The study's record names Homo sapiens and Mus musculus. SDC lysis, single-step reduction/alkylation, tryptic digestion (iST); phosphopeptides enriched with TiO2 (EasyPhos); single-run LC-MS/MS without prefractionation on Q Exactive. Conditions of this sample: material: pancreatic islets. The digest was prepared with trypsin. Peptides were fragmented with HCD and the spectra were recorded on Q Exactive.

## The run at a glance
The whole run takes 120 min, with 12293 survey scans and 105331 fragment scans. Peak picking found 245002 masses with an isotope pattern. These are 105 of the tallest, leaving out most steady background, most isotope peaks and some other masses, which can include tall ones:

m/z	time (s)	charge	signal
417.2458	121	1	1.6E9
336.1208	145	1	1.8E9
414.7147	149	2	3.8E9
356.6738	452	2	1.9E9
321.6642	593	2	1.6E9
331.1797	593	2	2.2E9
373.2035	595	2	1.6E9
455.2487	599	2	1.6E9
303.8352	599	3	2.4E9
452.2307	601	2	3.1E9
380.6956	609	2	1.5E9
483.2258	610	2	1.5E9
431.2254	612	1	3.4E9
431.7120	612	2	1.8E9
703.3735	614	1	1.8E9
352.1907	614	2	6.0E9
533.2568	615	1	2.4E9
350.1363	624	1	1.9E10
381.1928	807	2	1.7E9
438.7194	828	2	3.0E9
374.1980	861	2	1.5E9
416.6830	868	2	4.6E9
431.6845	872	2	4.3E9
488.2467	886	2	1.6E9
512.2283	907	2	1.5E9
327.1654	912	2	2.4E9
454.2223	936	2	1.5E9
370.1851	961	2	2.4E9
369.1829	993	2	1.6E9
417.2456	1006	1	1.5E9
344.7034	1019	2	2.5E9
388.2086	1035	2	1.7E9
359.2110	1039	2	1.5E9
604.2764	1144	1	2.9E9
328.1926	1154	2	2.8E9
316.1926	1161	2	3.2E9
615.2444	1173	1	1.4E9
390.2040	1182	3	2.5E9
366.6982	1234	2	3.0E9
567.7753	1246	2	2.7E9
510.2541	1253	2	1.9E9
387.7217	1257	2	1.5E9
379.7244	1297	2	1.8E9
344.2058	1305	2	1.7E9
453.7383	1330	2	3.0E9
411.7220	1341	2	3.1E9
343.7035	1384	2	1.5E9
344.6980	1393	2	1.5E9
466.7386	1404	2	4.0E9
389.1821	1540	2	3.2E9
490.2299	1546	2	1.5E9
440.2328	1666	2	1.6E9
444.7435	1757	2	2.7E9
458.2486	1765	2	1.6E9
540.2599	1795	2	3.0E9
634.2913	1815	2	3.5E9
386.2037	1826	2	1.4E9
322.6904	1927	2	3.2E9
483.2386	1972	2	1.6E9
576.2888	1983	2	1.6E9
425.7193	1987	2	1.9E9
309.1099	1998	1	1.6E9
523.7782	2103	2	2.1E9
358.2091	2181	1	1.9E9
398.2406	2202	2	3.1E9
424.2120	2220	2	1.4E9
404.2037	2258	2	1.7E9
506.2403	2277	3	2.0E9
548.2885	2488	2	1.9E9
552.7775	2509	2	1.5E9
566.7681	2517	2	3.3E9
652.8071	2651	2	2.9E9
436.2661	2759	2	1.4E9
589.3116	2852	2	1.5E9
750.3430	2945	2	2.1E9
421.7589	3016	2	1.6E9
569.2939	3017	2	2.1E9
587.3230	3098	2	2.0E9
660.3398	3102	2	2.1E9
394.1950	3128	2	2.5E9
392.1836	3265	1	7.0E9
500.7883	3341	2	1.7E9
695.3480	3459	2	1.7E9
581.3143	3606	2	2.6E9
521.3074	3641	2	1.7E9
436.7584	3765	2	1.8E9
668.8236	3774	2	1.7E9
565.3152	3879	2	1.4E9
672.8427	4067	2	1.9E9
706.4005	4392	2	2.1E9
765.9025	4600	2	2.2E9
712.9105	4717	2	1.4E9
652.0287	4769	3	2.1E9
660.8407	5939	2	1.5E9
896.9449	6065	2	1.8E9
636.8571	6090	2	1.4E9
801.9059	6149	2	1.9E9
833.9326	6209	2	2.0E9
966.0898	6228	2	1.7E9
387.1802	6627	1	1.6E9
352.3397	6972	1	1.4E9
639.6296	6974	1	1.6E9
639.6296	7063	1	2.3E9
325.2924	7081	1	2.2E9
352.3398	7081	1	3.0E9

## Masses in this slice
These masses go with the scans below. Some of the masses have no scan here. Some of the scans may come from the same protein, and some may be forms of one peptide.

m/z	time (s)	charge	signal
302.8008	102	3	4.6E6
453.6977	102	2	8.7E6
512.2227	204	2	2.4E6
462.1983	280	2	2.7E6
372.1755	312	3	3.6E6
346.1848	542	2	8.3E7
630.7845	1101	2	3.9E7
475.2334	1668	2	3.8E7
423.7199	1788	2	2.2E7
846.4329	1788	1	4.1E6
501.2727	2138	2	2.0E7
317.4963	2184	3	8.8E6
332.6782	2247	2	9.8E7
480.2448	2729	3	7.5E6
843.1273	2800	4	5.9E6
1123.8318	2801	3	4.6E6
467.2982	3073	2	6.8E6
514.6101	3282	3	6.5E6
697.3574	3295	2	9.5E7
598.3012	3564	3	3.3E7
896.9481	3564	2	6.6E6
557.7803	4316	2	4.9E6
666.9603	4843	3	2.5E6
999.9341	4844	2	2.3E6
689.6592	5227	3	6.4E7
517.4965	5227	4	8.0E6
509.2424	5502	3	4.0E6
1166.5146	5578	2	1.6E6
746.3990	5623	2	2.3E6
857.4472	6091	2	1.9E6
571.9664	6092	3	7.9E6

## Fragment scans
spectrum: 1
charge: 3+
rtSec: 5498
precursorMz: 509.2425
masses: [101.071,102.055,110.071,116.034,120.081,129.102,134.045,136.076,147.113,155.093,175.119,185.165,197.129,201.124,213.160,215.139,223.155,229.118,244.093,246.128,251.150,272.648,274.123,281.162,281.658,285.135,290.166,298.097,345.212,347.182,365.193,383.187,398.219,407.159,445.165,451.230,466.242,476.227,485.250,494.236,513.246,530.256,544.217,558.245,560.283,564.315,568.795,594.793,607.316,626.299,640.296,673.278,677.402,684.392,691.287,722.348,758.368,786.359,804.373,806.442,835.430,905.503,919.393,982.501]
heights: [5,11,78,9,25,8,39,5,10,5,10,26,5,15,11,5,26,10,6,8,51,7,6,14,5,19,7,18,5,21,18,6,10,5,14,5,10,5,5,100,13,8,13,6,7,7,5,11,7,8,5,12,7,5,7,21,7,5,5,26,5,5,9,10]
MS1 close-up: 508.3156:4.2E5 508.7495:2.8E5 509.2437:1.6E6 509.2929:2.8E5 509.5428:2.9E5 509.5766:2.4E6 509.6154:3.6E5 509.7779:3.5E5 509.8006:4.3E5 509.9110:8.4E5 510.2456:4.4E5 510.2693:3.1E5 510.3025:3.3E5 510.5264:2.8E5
Peptide call: HLNEIDLFHC[Carbamidomethyl]ID (prob. 0.99)
Labelled peaks: E immonium at 102.055, H immonium at 110.071, y_1-H2O at 116.034, F immonium at 120.081, y_1 at 134.045, a_2 at 223.155, y_2-H2O at 229.118, int. NE at 244.093, int. C[Carbamidomethyl]I-CO at 246.128, b_2 at 251.150, int. C[Carbamidomethyl]I at 274.123, int. FH at 285.135, int. HC[Carbamidomethyl] at 298.097, b_3-H2O at 347.182, b_3 at 365.193, int. LFH at 398.219, y_3 at 407.159, int. FHC[Carbamidomethyl] at 445.165, a_4 at 466.242, b_4-H2O at 476.227, b_4 at 494.236, int. DLFH at 513.246, y_4 at 544.217, int. LFHC[Carbamidomethyl] at 558.245, b_9++ at 560.283, b_5 at 607.316, b_10++ at 640.296, y_5-H2O at 673.278, y_5 at 691.287, b_6 at 722.348, y_6-H2O at 786.359, y_6 at 804.373, b_7 at 835.430, y_7 at 919.393, b_8 at 982.501

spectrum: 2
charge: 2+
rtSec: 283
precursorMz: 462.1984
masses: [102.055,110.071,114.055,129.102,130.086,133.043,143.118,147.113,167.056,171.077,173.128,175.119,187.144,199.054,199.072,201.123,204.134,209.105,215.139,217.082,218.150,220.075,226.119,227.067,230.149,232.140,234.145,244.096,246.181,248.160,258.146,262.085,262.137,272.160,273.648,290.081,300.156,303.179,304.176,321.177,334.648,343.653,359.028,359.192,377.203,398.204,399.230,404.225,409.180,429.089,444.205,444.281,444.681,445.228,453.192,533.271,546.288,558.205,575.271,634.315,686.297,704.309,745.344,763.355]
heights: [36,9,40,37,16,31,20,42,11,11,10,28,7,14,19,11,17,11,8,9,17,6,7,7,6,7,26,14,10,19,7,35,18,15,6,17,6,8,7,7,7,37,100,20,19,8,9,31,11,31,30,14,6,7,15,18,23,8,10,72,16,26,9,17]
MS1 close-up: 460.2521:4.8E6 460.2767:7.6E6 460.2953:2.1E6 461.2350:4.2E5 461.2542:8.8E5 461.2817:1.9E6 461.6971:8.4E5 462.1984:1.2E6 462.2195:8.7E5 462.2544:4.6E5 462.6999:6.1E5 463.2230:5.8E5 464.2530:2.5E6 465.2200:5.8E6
Peptide call: C[Carbamidomethyl]SEPQSSK with an M+1 precursor (prob. 0.50)
Labelled peaks: E immonium at 102.055, y_1-H2O at 129.102, y_1-NH3 at 130.086, a_1 at 133.043, y_1 at 147.113, a_2 at 220.075, y_2 at 234.145, y_5++ at 273.648, y_3 at 321.177, precursor-NH3++ at 453.192, y_5 at 546.288

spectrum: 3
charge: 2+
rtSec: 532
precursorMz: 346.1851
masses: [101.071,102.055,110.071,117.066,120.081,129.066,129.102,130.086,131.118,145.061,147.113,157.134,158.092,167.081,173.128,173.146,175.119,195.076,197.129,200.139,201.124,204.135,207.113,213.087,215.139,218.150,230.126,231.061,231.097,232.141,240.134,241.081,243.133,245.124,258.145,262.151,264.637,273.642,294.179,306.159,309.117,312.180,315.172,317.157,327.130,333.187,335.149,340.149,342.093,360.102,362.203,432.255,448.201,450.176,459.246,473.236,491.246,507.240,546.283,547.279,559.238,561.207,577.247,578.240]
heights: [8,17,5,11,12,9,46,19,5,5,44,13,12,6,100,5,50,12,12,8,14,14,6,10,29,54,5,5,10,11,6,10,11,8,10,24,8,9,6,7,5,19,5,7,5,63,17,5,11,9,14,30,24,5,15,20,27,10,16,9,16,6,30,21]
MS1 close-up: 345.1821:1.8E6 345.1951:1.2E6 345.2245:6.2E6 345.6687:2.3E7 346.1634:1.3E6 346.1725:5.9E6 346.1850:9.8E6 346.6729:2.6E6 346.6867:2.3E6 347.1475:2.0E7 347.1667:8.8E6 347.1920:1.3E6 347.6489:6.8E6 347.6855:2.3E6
Peptide call: SLSEGAK (prob. 0.30)
Labelled peaks: E immonium at 102.055, y_1-H2O at 129.102, y_1-NH3 at 130.086, y_1 at 147.113, a_2 at 173.128, y_2-H2O at 200.139, b_2 at 201.124, y_2 at 218.150, y_3-NH3 at 258.145, y_5-H2O at 473.236, y_5 at 491.246

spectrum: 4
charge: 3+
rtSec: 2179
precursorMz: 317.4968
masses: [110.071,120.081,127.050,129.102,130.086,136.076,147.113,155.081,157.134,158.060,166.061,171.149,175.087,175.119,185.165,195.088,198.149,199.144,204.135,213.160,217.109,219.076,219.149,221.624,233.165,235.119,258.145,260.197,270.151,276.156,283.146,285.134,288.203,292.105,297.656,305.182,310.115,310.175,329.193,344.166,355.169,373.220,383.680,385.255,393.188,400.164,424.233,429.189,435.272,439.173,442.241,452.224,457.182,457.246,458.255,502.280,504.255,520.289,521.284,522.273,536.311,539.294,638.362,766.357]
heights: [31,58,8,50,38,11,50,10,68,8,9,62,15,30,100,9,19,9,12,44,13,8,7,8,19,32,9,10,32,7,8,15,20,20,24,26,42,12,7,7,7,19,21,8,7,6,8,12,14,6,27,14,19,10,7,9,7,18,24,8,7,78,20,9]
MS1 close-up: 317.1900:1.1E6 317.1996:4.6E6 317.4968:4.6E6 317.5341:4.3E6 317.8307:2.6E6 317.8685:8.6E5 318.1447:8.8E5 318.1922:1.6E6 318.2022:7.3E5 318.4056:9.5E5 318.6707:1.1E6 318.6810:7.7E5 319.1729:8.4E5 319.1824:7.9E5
Peptide call: AIGDHFYK (prob. 0.99)
Labelled peaks: H immonium at 110.071, F immonium at 120.081, y_1-H2O at 129.102, y_1-NH3 at 130.086, Y immonium at 136.076, y_1 at 147.113, a_2 at 157.134, y_4++ at 297.656, int. GDH at 310.115, y_2 at 310.175, y_5++ at 355.169, y_6++ at 383.680, int. DHF at 400.164, int. GDHF at 457.182, y_3 at 457.246, y_6 at 766.357

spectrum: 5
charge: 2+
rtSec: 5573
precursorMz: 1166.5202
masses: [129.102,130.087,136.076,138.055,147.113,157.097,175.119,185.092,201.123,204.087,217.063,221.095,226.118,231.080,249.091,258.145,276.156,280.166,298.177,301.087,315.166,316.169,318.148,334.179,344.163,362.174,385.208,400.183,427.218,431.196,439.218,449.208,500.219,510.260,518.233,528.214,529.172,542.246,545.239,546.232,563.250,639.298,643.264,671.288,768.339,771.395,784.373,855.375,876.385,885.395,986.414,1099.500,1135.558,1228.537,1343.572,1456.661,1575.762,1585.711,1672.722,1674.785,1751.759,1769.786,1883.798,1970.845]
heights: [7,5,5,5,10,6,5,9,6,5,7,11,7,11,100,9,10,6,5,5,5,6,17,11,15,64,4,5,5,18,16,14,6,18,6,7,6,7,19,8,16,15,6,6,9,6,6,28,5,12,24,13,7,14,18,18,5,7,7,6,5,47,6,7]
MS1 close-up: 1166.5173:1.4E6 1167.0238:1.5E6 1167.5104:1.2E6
Peptide call: M[Oxidation]TLSNPSELDELMSEEAYEK (prob. 0.99)
Labelled peaks: y_1-H2O at 129.102, y_1-NH3 at 130.087, Y immonium at 136.076, y_1 at 147.113, b_2-CH4SO at 185.092, int. LS at 201.123, a_2 at 221.095, b_2-H2O at 231.080, b_2 at 249.091, y_2-H2O at 258.145, y_2 at 276.156, b_3-CH4SO at 298.177, int. LSN at 315.166, a_3 at 334.179, b_3-H2O at 344.163, b_3 at 362.174, b_4-CH4SO at 385.208, int. PSEL at 427.218, b_4-H2O at 431.196, y_3 at 439.218, b_4 at 449.208, y_4 at 510.260, int. PSELD at 542.246, b_5-H2O at 545.239, b_5-NH3 at 546.232, b_5 at 563.250, y_5 at 639.298, b_6-NH3 at 643.264, int. PSELDE at 671.288, y_6 at 768.339, y_7 at 855.375, b_8 at 876.385, y_15++ at 885.395, y_8 at 986.414, y_9 at 1099.500, y_10 at 1228.537, y_11 at 1343.572, y_12 at 1456.661, y_13 at 1585.711, y_14 at 1672.722, y_15-H2O at 1751.759, y_15 at 1769.786, y_16 at 1883.798, y_17 at 1970.845

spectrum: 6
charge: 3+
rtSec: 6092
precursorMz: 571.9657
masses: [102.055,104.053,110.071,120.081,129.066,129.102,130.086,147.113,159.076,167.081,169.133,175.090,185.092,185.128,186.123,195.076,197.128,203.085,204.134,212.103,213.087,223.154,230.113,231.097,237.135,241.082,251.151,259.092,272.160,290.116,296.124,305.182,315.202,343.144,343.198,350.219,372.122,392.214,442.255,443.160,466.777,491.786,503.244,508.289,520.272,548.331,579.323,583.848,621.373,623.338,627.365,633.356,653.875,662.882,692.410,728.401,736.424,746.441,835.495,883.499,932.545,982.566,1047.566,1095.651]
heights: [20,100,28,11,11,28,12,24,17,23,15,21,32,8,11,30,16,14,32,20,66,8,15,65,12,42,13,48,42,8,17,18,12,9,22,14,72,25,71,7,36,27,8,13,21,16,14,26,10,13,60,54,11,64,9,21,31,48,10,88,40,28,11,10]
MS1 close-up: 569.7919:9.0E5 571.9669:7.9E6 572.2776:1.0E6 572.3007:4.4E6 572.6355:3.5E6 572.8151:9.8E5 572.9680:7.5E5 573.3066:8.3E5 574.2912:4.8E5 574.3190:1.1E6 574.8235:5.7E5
Peptide call: EEMASALVHILQSTGK (prob. 0.99)
Labelled peaks: a_1 at 102.055, M immonium at 104.053, H immonium at 110.071, y_1-H2O at 129.102, y_1-NH3 at 130.086, y_1 at 147.113, int. AS at 159.076, int. MA-CO at 175.090, int. AL at 185.128, y_2-H2O at 186.123, int. MA at 203.085, y_2 at 204.134, int. ASA-H2O at 212.103, int. HI-CO at 223.154, int. ASA at 230.113, a_2 at 231.097, int. VH at 237.135, b_2-H2O at 241.082, int. HI at 251.151, b_2 at 259.092, int. SAL at 272.160, int. MAS at 290.116, y_3 at 305.182, int. ASAL at 343.198, int. LVH at 350.219, b_3-H2O at 372.122, y_4 at 392.214, y_8++ at 442.255, b_4-H2O at 443.160, y_9++ at 491.786, y_5-NH3 at 503.244, y_5 at 520.272, y_10++ at 548.331, y_11++ at 583.848, y_12++ at 627.365, y_6 at 633.356, y_13-H2O++ at 653.875, y_13++ at 662.882, y_14++ at 728.401, y_7 at 746.441, y_8 at 883.499, y_9 at 982.566, y_10 at 1095.651

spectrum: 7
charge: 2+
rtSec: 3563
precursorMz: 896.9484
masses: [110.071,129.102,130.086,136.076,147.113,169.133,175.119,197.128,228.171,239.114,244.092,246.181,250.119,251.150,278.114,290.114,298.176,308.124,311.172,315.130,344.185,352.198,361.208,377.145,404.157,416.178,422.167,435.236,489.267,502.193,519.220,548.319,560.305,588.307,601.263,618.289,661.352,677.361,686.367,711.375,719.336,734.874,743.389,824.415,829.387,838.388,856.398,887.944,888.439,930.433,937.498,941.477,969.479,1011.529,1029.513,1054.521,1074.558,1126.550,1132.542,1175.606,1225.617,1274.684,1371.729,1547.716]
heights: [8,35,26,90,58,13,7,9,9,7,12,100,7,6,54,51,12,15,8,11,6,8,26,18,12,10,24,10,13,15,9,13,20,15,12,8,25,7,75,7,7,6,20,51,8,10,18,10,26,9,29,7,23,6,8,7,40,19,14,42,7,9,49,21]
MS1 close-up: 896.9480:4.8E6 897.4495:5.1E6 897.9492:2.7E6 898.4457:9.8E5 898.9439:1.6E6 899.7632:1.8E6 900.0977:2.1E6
Peptide call: GSYNPVTHIYTAQDVK (prob. 0.99)
Labelled peaks: H immonium at 110.071, y_1-H2O at 129.102, y_1-NH3 at 130.086, Y immonium at 136.076, y_1 at 147.113, int. PV-CO at 169.133, int. PV at 197.128, y_2-H2O at 228.171, int. TH at 239.114, int. QD at 244.092, y_2 at 246.181, int. YN-CO at 250.119, int. HI at 251.150, int. YN at 278.114, b_3-H2O at 290.114, int. PVT at 298.176, b_3 at 308.124, int. NPV at 311.172, int. AQD at 315.130, y_3-NH3 at 344.185, int. THI at 352.198, y_3 at 361.208, b_4-H2O at 404.157, int. TAQD at 416.178, b_4 at 422.167, int. PVTH at 435.236, y_4 at 489.267, b_5-NH3 at 502.193, b_5 at 519.220, int. PVTHI at 548.319, y_5 at 560.305, y_10++ at 588.307, b_6-NH3 at 601.263, b_6 at 618.289, y_6 at 661.352, y_12-H2O++ at 677.361, y_12++ at 686.367, b_7 at 719.336, y_13-NH3++ at 734.874, y_13++ at 743.389, y_7 at 824.415, b_8-H2O at 838.388, b_8 at 856.398, precursor-H2O++ at 887.944, precursor-NH3++ at 888.439, y_8 at 937.498, b_9 at 969.479, y_9 at 1074.558, b_10 at 1132.542, y_10 at 1175.606, y_11 at 1274.684, y_12 at 1371.729, b_14 at 1547.716

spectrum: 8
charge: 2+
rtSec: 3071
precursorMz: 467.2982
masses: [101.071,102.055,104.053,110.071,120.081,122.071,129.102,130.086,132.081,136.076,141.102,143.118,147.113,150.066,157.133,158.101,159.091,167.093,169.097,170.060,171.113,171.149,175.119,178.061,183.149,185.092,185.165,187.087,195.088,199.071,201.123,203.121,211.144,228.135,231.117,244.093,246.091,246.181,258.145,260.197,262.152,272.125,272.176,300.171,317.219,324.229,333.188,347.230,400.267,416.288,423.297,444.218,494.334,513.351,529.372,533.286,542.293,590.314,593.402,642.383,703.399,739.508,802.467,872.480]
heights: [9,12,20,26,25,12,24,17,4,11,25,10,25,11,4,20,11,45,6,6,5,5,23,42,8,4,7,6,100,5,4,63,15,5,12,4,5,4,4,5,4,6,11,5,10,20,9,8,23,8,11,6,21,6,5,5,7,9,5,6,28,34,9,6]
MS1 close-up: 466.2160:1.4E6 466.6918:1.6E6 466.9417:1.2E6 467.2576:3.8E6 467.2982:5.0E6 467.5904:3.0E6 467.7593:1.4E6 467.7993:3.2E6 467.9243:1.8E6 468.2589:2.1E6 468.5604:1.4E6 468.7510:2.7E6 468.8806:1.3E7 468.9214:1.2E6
Peptide call: GHPLLVAVK (prob. 0.99)
Labelled peaks: H immonium at 110.071, y_1-H2O at 129.102, y_1-NH3 at 130.086, y_1 at 147.113, a_2 at 167.093, b_2 at 195.088, y_2 at 246.181, y_3 at 317.219, int. PLL at 324.229, y_4 at 416.288, int. PLLV at 423.297, int. PLLVA at 494.334, y_5 at 529.372, int. PLLVAV at 593.402, y_7 at 739.508

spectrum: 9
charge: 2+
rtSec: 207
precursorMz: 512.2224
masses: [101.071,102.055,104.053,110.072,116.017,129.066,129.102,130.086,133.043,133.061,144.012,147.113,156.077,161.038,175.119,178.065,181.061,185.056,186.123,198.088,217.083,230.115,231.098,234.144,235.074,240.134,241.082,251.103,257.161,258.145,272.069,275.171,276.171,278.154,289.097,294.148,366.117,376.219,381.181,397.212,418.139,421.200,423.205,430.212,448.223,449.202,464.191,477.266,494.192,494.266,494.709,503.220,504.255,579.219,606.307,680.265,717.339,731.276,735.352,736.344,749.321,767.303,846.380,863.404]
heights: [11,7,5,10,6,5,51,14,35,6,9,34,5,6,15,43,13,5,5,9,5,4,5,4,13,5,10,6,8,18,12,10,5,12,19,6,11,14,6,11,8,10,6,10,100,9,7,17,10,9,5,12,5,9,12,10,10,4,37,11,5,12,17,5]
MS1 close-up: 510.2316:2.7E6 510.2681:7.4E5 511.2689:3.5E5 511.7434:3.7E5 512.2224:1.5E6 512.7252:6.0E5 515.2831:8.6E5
Peptide call: C[Carbamidomethyl]QEETTQK (prob. 0.99)
Labelled peaks: Q immonium at 101.071, E immonium at 102.055, y_1-H2O at 129.102, y_1-NH3 at 130.086, a_1 at 133.043, y_1 at 147.113, y_2-H2O at 257.161, y_2-NH3 at 258.145, b_2-NH3 at 272.069, y_2 at 275.171, b_2 at 289.097, y_3 at 376.219, b_3 at 418.139, y_7-H2O++ at 423.205, y_4 at 477.266, precursor-H2O++ at 503.220, y_5 at 606.307, y_6-H2O at 717.339, y_6 at 735.352, y_7-NH3 at 846.380, y_7 at 863.404

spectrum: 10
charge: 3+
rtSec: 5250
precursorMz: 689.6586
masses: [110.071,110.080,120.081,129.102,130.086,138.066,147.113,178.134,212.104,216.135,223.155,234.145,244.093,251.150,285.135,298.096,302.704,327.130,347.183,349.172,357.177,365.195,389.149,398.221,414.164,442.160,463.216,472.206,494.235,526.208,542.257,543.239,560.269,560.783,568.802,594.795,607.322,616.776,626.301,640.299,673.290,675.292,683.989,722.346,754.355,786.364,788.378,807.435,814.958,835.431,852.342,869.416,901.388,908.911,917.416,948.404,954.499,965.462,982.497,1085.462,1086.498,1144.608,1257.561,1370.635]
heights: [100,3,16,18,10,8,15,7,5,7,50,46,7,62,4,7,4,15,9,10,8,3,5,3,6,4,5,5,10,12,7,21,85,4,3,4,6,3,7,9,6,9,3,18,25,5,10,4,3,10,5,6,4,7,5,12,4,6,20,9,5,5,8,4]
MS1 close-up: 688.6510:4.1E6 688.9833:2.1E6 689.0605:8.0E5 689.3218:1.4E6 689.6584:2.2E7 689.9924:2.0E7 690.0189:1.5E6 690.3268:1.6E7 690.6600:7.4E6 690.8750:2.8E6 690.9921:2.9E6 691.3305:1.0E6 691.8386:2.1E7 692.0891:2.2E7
Against scan 1, the neutral mass is about 541.25 Da heavier. Recurring here: that scan's b_2, b_3, b_4, b_5, b_6, b_7, b_8 and b_10++. Shifted by that mass: that scan's y_1 to 675.292 (y_6 here), y_3 to 948.404 (y_8 here), y_4 to 1085.462 (y_9 here).
Peptide call: HLNEIDLFHC[Carbamidomethyl]IDPNDSK (prob. 0.99)
Labelled peaks: H immonium at 110.071, F immonium at 120.081, y_1-H2O at 129.102, y_1-NH3 at 130.086, y_1 at 147.113, int. PN at 212.104, y_2-H2O at 216.135, a_2 at 223.155, y_2 at 234.145, int. NE at 244.093, b_2 at 251.150, int. FH at 285.135, int. HC[Carbamidomethyl] at 298.096, int. DPN at 327.130, b_3-H2O at 347.183, y_3 at 349.172, int. LNE at 357.177, b_3 at 365.195, int. C[Carbamidomethyl]ID at 389.149, int. LFH at 398.221, int. PNDS at 414.164, int. DPND at 442.160, y_4 at 463.216, int. NEID at 472.206, b_4 at 494.235, int. HC[Carbamidomethyl]ID at 526.208, y_5-H2O at 542.257, y_9++ at 543.239, y_5 at 560.269, b_5 at 607.322, y_10++ at 616.776, b_10++ at 640.299, y_6 at 675.292, precursor-NH3+++ at 683.989, b_6 at 722.346, b_12++ at 754.355, y_7 at 788.378, a_7 at 807.435, b_7 at 835.431, y_15++ at 908.911, b_15++ at 917.416, y_8 at 948.404, a_8 at 954.499, y_16++ at 965.462, b_8 at 982.497, y_9 at 1085.462

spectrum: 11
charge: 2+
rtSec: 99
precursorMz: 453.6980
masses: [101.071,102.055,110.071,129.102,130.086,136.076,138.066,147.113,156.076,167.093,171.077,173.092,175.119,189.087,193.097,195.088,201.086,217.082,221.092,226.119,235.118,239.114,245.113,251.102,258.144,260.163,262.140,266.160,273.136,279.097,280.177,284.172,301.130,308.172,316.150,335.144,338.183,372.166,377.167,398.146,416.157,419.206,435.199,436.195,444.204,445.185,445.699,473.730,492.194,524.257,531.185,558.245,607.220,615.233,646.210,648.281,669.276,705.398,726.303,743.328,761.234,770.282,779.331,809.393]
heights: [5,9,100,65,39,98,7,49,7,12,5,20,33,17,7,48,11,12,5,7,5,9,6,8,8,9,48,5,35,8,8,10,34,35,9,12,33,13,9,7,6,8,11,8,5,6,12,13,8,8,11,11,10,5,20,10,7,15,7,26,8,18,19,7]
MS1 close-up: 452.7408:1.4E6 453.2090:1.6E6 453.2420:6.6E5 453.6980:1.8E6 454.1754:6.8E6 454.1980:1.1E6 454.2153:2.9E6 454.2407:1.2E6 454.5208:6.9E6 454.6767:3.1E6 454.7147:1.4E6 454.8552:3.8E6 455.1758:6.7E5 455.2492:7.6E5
Peptide call: YGQNC[Carbamidomethyl]HK (prob. 0.99)
Labelled peaks: Q immonium at 101.071, H immonium at 110.071, y_1-H2O at 129.102, y_1-NH3 at 130.086, Y immonium at 136.076, y_1 at 147.113, a_2 at 193.097, b_2 at 221.092, y_2-H2O at 266.160, y_2 at 284.172, y_5-NH3++ at 335.144, y_6++ at 372.166, y_3 at 444.204, precursor-NH3++ at 445.185, y_4 at 558.245, y_5-NH3 at 669.276, y_6-NH3 at 726.303, y_6 at 743.328

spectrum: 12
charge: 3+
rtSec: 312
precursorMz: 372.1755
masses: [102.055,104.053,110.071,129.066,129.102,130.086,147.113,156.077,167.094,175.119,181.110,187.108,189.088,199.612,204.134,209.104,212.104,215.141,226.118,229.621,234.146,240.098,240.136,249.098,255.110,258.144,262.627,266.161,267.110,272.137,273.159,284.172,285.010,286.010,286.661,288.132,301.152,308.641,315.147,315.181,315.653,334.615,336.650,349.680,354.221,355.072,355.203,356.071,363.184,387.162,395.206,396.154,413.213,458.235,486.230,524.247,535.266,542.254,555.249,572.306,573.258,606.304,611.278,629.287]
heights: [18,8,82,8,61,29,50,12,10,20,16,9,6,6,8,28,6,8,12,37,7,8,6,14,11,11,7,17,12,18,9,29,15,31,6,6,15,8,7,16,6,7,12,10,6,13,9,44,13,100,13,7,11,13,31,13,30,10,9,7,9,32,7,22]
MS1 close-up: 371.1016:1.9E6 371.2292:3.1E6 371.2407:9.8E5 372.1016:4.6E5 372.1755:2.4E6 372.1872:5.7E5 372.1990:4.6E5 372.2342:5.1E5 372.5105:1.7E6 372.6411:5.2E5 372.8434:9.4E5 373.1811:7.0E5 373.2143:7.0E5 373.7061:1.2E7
Peptide call: DRDVSEEHK (prob. 0.99)
Labelled peaks: E immonium at 102.055, H immonium at 110.071, y_1-H2O at 129.102, y_1-NH3 at 130.086, y_1 at 147.113, int. VS at 187.108, int. EH-H2O at 249.098, b_2-NH3 at 255.110, y_4-H2O++ at 262.627, y_2-H2O at 266.161, int. EH at 267.110, b_2 at 272.137, y_2 at 284.172, y_5++ at 315.147, b_3 at 387.162, y_3-H2O at 395.206, int. EEH at 396.154, y_3 at 413.213, a_4 at 458.235, b_4 at 486.230, y_4-H2O at 524.247, y_4 at 542.254, b_5-H2O at 555.249, b_5 at 573.258, y_5-H2O at 611.278, y_5 at 629.287

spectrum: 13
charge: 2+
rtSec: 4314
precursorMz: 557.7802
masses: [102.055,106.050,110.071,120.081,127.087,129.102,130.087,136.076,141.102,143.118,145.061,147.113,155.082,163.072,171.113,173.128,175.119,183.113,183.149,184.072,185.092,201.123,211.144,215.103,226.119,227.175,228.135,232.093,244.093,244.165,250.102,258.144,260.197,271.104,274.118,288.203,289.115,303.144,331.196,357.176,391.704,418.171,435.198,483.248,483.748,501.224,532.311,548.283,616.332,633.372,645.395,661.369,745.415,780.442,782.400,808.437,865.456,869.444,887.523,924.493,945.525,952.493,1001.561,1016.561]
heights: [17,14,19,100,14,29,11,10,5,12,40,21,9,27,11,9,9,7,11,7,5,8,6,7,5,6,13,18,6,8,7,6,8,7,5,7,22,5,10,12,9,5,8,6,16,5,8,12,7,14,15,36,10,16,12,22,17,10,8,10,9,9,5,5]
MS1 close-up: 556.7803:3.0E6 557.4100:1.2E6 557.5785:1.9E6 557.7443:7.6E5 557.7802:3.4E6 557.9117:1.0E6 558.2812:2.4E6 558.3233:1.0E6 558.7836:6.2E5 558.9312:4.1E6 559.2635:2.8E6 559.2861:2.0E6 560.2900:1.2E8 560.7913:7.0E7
Peptide call: YRDLLFGSGS (prob. 0.99)
Labelled peaks: y_1 at 106.050, F immonium at 120.081, Y immonium at 136.076, y_2-H2O at 145.061, y_2 at 163.072, int. LL at 227.175, y_3-H2O at 232.093, y_3 at 250.102, y_4-H2O at 289.115, b_2-NH3 at 303.144, b_3-NH3 at 418.171, b_3 at 435.198, b_4 at 548.283, a_5 at 633.372, b_5 at 661.369, a_6 at 780.442, b_6 at 808.437, b_7 at 865.456, a_8 at 924.493, b_8 at 952.493

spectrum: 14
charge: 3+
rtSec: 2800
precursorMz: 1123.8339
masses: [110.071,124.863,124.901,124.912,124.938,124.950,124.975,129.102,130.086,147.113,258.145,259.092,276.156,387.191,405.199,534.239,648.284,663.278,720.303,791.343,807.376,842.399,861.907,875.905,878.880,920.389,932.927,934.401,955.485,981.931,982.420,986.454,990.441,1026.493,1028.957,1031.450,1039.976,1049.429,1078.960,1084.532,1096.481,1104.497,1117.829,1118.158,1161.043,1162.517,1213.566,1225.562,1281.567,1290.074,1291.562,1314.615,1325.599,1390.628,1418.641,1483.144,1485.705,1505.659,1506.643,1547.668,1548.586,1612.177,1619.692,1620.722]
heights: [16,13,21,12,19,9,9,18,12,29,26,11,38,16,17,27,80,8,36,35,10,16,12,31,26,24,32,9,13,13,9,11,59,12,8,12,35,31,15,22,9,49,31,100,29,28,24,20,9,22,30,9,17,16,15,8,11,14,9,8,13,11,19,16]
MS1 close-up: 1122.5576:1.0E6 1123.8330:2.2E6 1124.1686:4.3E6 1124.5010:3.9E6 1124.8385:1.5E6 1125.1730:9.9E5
Peptide call: VAQREEELEETGNQHNDVEIEEAGEEEEK (prob. 0.99)
Labelled peaks: H immonium at 110.071, y_1-H2O at 129.102, y_1-NH3 at 130.086, y_1 at 147.113, y_2-H2O at 258.145, int. EE at 259.092, y_2 at 276.156, y_3-H2O at 387.191, y_3 at 405.199, y_4 at 534.239, y_5 at 663.278, y_6 at 720.303, y_7 at 791.343, b_14++ at 807.376, b_7 at 842.399, b_15++ at 875.905, y_15++ at 878.880, y_8 at 920.389, b_16++ at 932.927, y_16-NH3++ at 934.401, b_8 at 955.485, b_17-NH3++ at 981.931, b_17++ at 990.441, b_18-NH3++ at 1031.450, b_18++ at 1039.976, y_9 at 1049.429, y_19++ at 1078.960, b_9 at 1084.532, b_19++ at 1104.497, precursor-H2O+++ at 1117.829, precursor-NH3+++ at 1118.158, b_20++ at 1161.043, y_10 at 1162.517, b_10 at 1213.566, b_21++ at 1225.562, b_22-NH3++ at 1281.567, b_22++ at 1290.074, y_11 at 1291.562, b_11 at 1314.615, b_23++ at 1325.599, y_12 at 1390.628, b_25++ at 1418.641, b_26++ at 1483.144, b_13 at 1485.705, y_13 at 1505.659, b_27++ at 1547.668, b_28++ at 1612.177, y_14 at 1619.692

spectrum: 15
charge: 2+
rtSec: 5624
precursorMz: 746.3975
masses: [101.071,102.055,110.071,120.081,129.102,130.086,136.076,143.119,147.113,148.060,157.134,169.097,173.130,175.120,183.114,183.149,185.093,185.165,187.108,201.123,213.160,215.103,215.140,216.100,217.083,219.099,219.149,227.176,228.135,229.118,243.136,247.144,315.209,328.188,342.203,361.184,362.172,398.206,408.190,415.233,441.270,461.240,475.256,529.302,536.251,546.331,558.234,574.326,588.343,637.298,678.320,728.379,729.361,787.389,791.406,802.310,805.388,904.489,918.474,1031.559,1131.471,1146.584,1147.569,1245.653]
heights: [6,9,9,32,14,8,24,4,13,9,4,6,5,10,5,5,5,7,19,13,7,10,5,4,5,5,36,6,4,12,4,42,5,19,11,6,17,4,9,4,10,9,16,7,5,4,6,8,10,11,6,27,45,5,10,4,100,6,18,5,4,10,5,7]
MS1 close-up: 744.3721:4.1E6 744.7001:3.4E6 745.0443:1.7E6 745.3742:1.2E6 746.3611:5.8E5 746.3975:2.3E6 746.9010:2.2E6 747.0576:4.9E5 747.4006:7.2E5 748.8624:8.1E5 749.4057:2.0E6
Peptide call: VFVDLLPATQC[Carbamidomethyl]TK (prob. 0.99)
Labelled peaks: Q immonium at 101.071, F immonium at 120.081, y_1-H2O at 129.102, y_1-NH3 at 130.086, y_1 at 147.113, int. PA at 169.097, int. VD-CO at 187.108, int. DL-CO at 201.123, int. VD at 215.103, a_2 at 219.149, int. LL at 227.176, int. DL at 229.118, b_2 at 247.144, int. VDL at 328.188, int. DLL at 342.203, int. FVD at 362.172, int. PATQ at 398.206, y_3 at 408.190, int. VDLL at 441.270, b_4 at 461.240, int. FVDL at 475.256, y_4 at 536.251, a_5 at 546.331, int. PATQC[Carbamidomethyl] at 558.234, b_5 at 574.326, y_5 at 637.298, y_7 at 805.388, y_8 at 918.474, y_9 at 1031.559, y_10 at 1146.584, y_11 at 1245.653

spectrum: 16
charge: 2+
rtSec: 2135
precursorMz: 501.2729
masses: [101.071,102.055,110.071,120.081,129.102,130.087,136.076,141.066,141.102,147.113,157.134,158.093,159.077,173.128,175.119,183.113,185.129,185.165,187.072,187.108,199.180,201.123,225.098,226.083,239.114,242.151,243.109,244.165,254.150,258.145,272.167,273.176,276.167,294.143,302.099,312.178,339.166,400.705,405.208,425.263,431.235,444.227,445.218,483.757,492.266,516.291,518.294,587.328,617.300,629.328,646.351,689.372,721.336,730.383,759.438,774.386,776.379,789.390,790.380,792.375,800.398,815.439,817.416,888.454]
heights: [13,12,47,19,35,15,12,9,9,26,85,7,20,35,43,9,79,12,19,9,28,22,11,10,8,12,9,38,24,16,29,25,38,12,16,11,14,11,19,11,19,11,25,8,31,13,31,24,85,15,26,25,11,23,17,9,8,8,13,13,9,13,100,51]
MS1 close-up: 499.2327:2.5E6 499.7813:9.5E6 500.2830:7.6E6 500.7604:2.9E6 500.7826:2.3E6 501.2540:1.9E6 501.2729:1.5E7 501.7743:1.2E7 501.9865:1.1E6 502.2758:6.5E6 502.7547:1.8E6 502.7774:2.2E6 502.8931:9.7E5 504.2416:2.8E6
Peptide call: IASLDAANAR (prob. 0.95)
Labelled peaks: int. AS-H2O at 141.066, a_2 at 157.134, y_1-NH3 at 158.093, int. AS at 159.077, int. SL-CO at 173.128, y_1 at 175.119, int. SL-H2O at 183.113, b_2 at 185.129, int. DA at 187.072, int. SL at 201.123, a_3 at 244.165, b_3-H2O at 254.150, y_4 at 431.235, precursor-H2O++ at 492.266, y_6 at 617.300, y_7 at 730.383, y_8-NH3 at 800.398, y_8 at 817.416, y_9 at 888.454
Likely co-fragmented peptide: QNLQLETR, 2+, precursor 501.27. Ions: b_2 at 243.109, y_2 at 276.167, y_3 at 405.208, y_4 at 518.294, y_5 at 646.351, y_6 at 759.438

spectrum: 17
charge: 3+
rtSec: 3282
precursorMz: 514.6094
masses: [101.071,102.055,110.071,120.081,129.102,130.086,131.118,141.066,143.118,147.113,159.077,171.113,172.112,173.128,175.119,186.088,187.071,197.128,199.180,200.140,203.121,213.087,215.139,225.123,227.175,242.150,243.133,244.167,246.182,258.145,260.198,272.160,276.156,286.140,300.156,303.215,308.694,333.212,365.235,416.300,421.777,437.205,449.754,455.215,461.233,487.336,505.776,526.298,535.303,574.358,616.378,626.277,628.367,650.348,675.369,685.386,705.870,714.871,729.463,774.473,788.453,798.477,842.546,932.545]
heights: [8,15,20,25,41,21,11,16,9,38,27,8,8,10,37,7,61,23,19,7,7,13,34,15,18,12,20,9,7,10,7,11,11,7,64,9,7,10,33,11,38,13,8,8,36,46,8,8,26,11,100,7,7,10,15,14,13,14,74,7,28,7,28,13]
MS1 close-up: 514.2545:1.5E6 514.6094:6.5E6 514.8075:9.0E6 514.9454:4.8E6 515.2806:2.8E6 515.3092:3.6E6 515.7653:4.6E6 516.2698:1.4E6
Peptide call: IETEHGTSILQSVK (prob. 0.99)
Labelled peaks: Q immonium at 101.071, E immonium at 102.055, H immonium at 110.071, y_1-H2O at 129.102, y_1-NH3 at 130.086, y_1 at 147.113, a_2 at 215.139, b_2-H2O at 225.123, b_2 at 243.133, y_2 at 246.182, y_3 at 333.212, b_4-H2O at 455.215, y_10-H2O++ at 526.298, y_10++ at 535.303, y_5 at 574.358, y_12++ at 650.348, y_13-H2O++ at 705.870, y_13++ at 714.871, y_7 at 774.473, y_9 at 932.545
Likely co-fragmented peptide: GELLEAIKR, 2+, precursor 514.81. Ions: y_1 at 175.119, b_2 at 187.071, b_3 at 300.156, y_2 at 303.215, y_3 at 416.300, y_4 at 487.336, y_5 at 616.378, y_6 at 729.463, y_7 at 842.546

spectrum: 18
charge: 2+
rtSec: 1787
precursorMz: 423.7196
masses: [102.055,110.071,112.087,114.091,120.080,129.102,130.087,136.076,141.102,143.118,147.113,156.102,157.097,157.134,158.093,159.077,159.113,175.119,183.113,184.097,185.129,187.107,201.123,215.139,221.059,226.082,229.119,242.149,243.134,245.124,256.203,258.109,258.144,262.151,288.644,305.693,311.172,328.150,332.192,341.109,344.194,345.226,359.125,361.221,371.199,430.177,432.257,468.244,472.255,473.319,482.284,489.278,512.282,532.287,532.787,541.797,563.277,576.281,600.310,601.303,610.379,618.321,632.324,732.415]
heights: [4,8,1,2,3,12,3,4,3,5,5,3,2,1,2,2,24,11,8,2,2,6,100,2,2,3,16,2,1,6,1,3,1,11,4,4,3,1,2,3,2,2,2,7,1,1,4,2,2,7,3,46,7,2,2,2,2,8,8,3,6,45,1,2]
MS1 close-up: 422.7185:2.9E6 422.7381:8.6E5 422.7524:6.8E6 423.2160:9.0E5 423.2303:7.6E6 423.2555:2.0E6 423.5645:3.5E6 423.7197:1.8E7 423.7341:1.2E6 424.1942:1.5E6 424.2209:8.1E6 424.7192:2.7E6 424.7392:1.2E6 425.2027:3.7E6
Peptide call: DLEGAVSR (prob. 0.99)
Labelled peaks: E immonium at 102.055, R-NH3 immonium at 112.087, y_1-NH3 at 158.093, int. VS-CO at 159.113, y_1 at 175.119, int. VS at 187.107, a_2 at 201.123, int. LE-CO at 215.139, b_2 at 229.119, int. LE at 243.134, y_2-NH3 at 245.124, int. EGA at 258.109, int. AVS at 258.144, y_2 at 262.151, y_3-NH3 at 344.194, y_3 at 361.221, y_4 at 432.257, y_5-NH3 at 472.255, y_5 at 489.278, y_6-H2O at 600.310, y_6 at 618.321

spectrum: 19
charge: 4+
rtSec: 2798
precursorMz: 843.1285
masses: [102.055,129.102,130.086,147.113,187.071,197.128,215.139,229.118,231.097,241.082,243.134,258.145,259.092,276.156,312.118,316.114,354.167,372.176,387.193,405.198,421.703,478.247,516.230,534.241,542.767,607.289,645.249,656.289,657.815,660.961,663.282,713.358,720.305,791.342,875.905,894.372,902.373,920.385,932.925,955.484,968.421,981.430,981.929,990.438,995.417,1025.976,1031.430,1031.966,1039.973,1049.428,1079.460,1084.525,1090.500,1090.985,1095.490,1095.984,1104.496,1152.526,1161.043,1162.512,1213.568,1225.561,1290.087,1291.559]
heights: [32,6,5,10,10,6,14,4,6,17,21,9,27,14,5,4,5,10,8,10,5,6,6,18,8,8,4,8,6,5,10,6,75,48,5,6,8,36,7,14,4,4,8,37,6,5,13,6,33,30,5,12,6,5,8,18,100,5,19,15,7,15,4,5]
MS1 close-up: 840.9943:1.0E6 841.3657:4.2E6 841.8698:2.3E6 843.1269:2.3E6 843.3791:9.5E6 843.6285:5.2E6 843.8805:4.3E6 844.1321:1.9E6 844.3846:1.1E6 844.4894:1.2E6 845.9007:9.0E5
Same neutral mass as scan 14, in a different charge state and at about the same time. The peaks in common include that scan's y_4, y_5, y_6, y_7, y_8, y_9, y_10 and y_11.
Peptide call: VAQREEELEETGNQHNDVEIEEAGEEEEK (prob. 0.99)
Labelled peaks: E immonium at 102.055, y_1-H2O at 129.102, y_1-NH3 at 130.086, y_1 at 147.113, int. GE at 187.071, int. EL-CO at 215.139, int. VE at 229.118, int. ET at 231.097, int. EE-H2O at 241.082, int. EL at 243.134, y_2-H2O at 258.145, int. EE at 259.092, y_2 at 276.156, int. GEE at 316.114, int. EEL-H2O at 354.167, int. EEL at 372.176, y_3 at 405.198, b_7++ at 421.703, b_8++ at 478.247, y_4-H2O at 516.230, y_4 at 534.241, b_9++ at 542.767, b_10++ at 607.289, b_11++ at 657.815, y_5 at 663.282, b_6 at 713.358, y_6 at 720.305, y_7 at 791.342, b_15++ at 875.905, y_8-H2O at 902.373, y_8 at 920.385, b_16++ at 932.925, b_8 at 955.484, b_17-H2O++ at 981.430, b_17-NH3++ at 981.929, b_17++ at 990.438, b_18++ at 1039.973, y_9 at 1049.428, b_9 at 1084.525, b_19-H2O++ at 1095.490, b_19-NH3++ at 1095.984, b_19++ at 1104.496, b_20-NH3++ at 1152.526, b_20++ at 1161.043, y_10 at 1162.512, b_10 at 1213.568, b_21++ at 1225.561, b_22++ at 1290.087, y_11 at 1291.559

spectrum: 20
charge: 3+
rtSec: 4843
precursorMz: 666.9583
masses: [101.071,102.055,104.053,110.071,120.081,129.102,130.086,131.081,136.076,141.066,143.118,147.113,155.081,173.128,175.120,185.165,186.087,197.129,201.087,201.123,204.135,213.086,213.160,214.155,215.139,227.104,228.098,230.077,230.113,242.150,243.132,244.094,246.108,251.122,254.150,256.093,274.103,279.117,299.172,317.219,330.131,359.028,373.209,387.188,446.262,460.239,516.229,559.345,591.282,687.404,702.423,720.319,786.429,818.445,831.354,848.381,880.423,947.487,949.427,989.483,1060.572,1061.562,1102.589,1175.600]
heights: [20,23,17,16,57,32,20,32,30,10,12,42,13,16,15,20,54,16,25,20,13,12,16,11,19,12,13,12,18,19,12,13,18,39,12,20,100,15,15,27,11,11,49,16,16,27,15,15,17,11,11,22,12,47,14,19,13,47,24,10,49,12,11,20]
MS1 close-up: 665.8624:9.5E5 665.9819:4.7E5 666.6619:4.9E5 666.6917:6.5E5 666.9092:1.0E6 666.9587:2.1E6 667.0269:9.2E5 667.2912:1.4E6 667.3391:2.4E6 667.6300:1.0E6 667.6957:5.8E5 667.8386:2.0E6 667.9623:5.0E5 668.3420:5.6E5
Peptide call: MFAEEEAELTQEMSPEK (prob. 0.99)
Labelled peaks: Q immonium at 101.071, E immonium at 102.055, M immonium at 104.053, F immonium at 120.081, y_1-H2O at 129.102, y_1-NH3 at 130.086, y_1 at 147.113, a_2 at 251.122, b_2 at 279.117, int. AEE at 330.131, y_3 at 373.209, y_4 at 460.239, y_5 at 591.282, y_6 at 720.319, y_7-NH3 at 831.354, y_7 at 848.381, y_8 at 949.427

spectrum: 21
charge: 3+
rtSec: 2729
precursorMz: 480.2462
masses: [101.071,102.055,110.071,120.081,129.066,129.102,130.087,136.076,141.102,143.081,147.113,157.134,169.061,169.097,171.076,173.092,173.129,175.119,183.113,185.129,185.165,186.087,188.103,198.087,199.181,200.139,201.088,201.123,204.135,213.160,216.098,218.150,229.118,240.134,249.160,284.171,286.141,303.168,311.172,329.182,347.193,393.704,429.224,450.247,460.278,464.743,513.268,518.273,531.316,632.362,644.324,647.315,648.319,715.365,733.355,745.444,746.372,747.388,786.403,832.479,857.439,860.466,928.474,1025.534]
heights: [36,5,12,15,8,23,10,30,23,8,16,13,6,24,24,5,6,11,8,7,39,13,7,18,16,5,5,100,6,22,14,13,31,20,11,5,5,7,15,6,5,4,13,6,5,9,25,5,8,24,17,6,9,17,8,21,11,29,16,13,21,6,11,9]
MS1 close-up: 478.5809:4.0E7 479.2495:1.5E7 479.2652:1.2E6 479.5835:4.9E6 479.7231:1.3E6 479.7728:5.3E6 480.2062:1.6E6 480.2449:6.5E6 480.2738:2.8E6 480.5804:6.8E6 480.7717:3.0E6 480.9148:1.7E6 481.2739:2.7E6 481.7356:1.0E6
Peptide call: DLGQPAAAAGHFQR (prob. 0.99)
Labelled peaks: Q immonium at 101.071, H immonium at 110.071, F immonium at 120.081, y_1 at 175.119, a_2 at 201.123, b_2 at 229.118, int. PAA at 240.134, b_3 at 286.141, int. PAAA at 311.172, y_7++ at 393.704, y_8++ at 429.224, y_3 at 450.247, y_9++ at 464.743, y_10++ at 513.268, y_5 at 644.324, y_6 at 715.365, y_7 at 786.403, y_8 at 857.439, y_9 at 928.474, y_10 at 1025.534

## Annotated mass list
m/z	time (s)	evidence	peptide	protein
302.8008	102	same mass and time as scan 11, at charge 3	YGQNC[Carbamidomethyl]HK	PPM1G
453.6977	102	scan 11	YGQNC[Carbamidomethyl]HK	PPM1G
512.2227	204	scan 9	C[Carbamidomethyl]QEETTQK	DAB2IP
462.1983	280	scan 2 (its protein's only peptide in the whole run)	C[Carbamidomethyl]SEPQSSK with an M+1 precursor (only a guess)	IL32, if the peptide is right (rests on one peptide)
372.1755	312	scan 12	DRDVSEEHK	NAA25
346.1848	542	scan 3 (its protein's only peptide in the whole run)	SLSEGAK (only a guess)	Crocc, if the peptide is right (rests on one peptide)
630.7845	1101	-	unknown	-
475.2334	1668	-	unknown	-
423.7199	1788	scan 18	DLEGAVSR	PNN
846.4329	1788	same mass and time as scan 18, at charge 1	DLEGAVSR	PNN
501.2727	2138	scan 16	IASLDAANAR	DAB2IP
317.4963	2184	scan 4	AIGDHFYK	PPM1G
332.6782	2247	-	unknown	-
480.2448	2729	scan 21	DLGQPAAAAGHFQR	F8A1
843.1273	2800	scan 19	VAQREEELEETGNQHNDVEIEEAGEEEEK	PNN
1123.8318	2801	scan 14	VAQREEELEETGNQHNDVEIEEAGEEEEK	PNN
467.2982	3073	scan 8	GHPLLVAVK	DDR1
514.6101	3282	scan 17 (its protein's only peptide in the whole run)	IETEHGTSILQSVK	FAM185A (rests on one peptide)
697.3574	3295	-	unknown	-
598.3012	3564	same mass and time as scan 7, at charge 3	GSYNPVTHIYTAQDVK	HEXA
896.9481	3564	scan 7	GSYNPVTHIYTAQDVK	HEXA
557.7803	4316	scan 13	YRDLLFGSGS	HEXA
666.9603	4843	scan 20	MFAEEEAELTQEMSPEK	SIL1
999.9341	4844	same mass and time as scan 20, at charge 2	MFAEEEAELTQEMSPEK	SIL1
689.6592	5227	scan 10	HLNEIDLFHC[Carbamidomethyl]IDPNDSK	PTGES3
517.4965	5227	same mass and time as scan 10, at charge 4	HLNEIDLFHC[Carbamidomethyl]IDPNDSK	PTGES3
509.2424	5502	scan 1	HLNEIDLFHC[Carbamidomethyl]ID	PTGES3
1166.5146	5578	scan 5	M[Oxidation]TLSNPSELDELMSEEAYEK	GCSH
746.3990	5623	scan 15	VFVDLLPATQC[Carbamidomethyl]TK	NAA25
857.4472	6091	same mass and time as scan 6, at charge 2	EEMASALVHILQSTGK	DAB2IP
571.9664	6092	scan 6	EEMASALVHILQSTGK	DAB2IP

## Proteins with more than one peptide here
- Scans 1 and 10: 2 peptides of Prostaglandin E synthase 3 (PTGES3, Q15185). These scans cover residues 49-65 of its 160 residues.
- Scans 4 and 11: 2 peptides of Protein phosphatase 1G (PPM1G, O15355). These scans cover residues 160-166 and 399-406 of its 546 residues.
- Scans 6, 9 and 16: 3 peptides of Disabled homolog 2-interacting protein (DAB2IP, Q5VWQ8). These scans cover residues 373-388, 1065-1072 and 1138-1147 of its 1189 residues.
- Scans 7 and 13: 2 peptides of Beta-hexosaminidase subunit alpha (HEXA, P06865). These scans cover residues 68-77 and 225-240 of its 529 residues.
- Scans 12 and 15: 2 peptides of N-alpha-acetyltransferase 25, NatB auxiliary subunit (NAA25, Q14CX7). These scans cover residues 371-383 and 668-676 of its 972 residues.
- Scans 14, 18 and 19: 2 peptides of Pinin (PNN, Q9H307). These scans cover residues 78-85 and 312-340 of its 717 residues.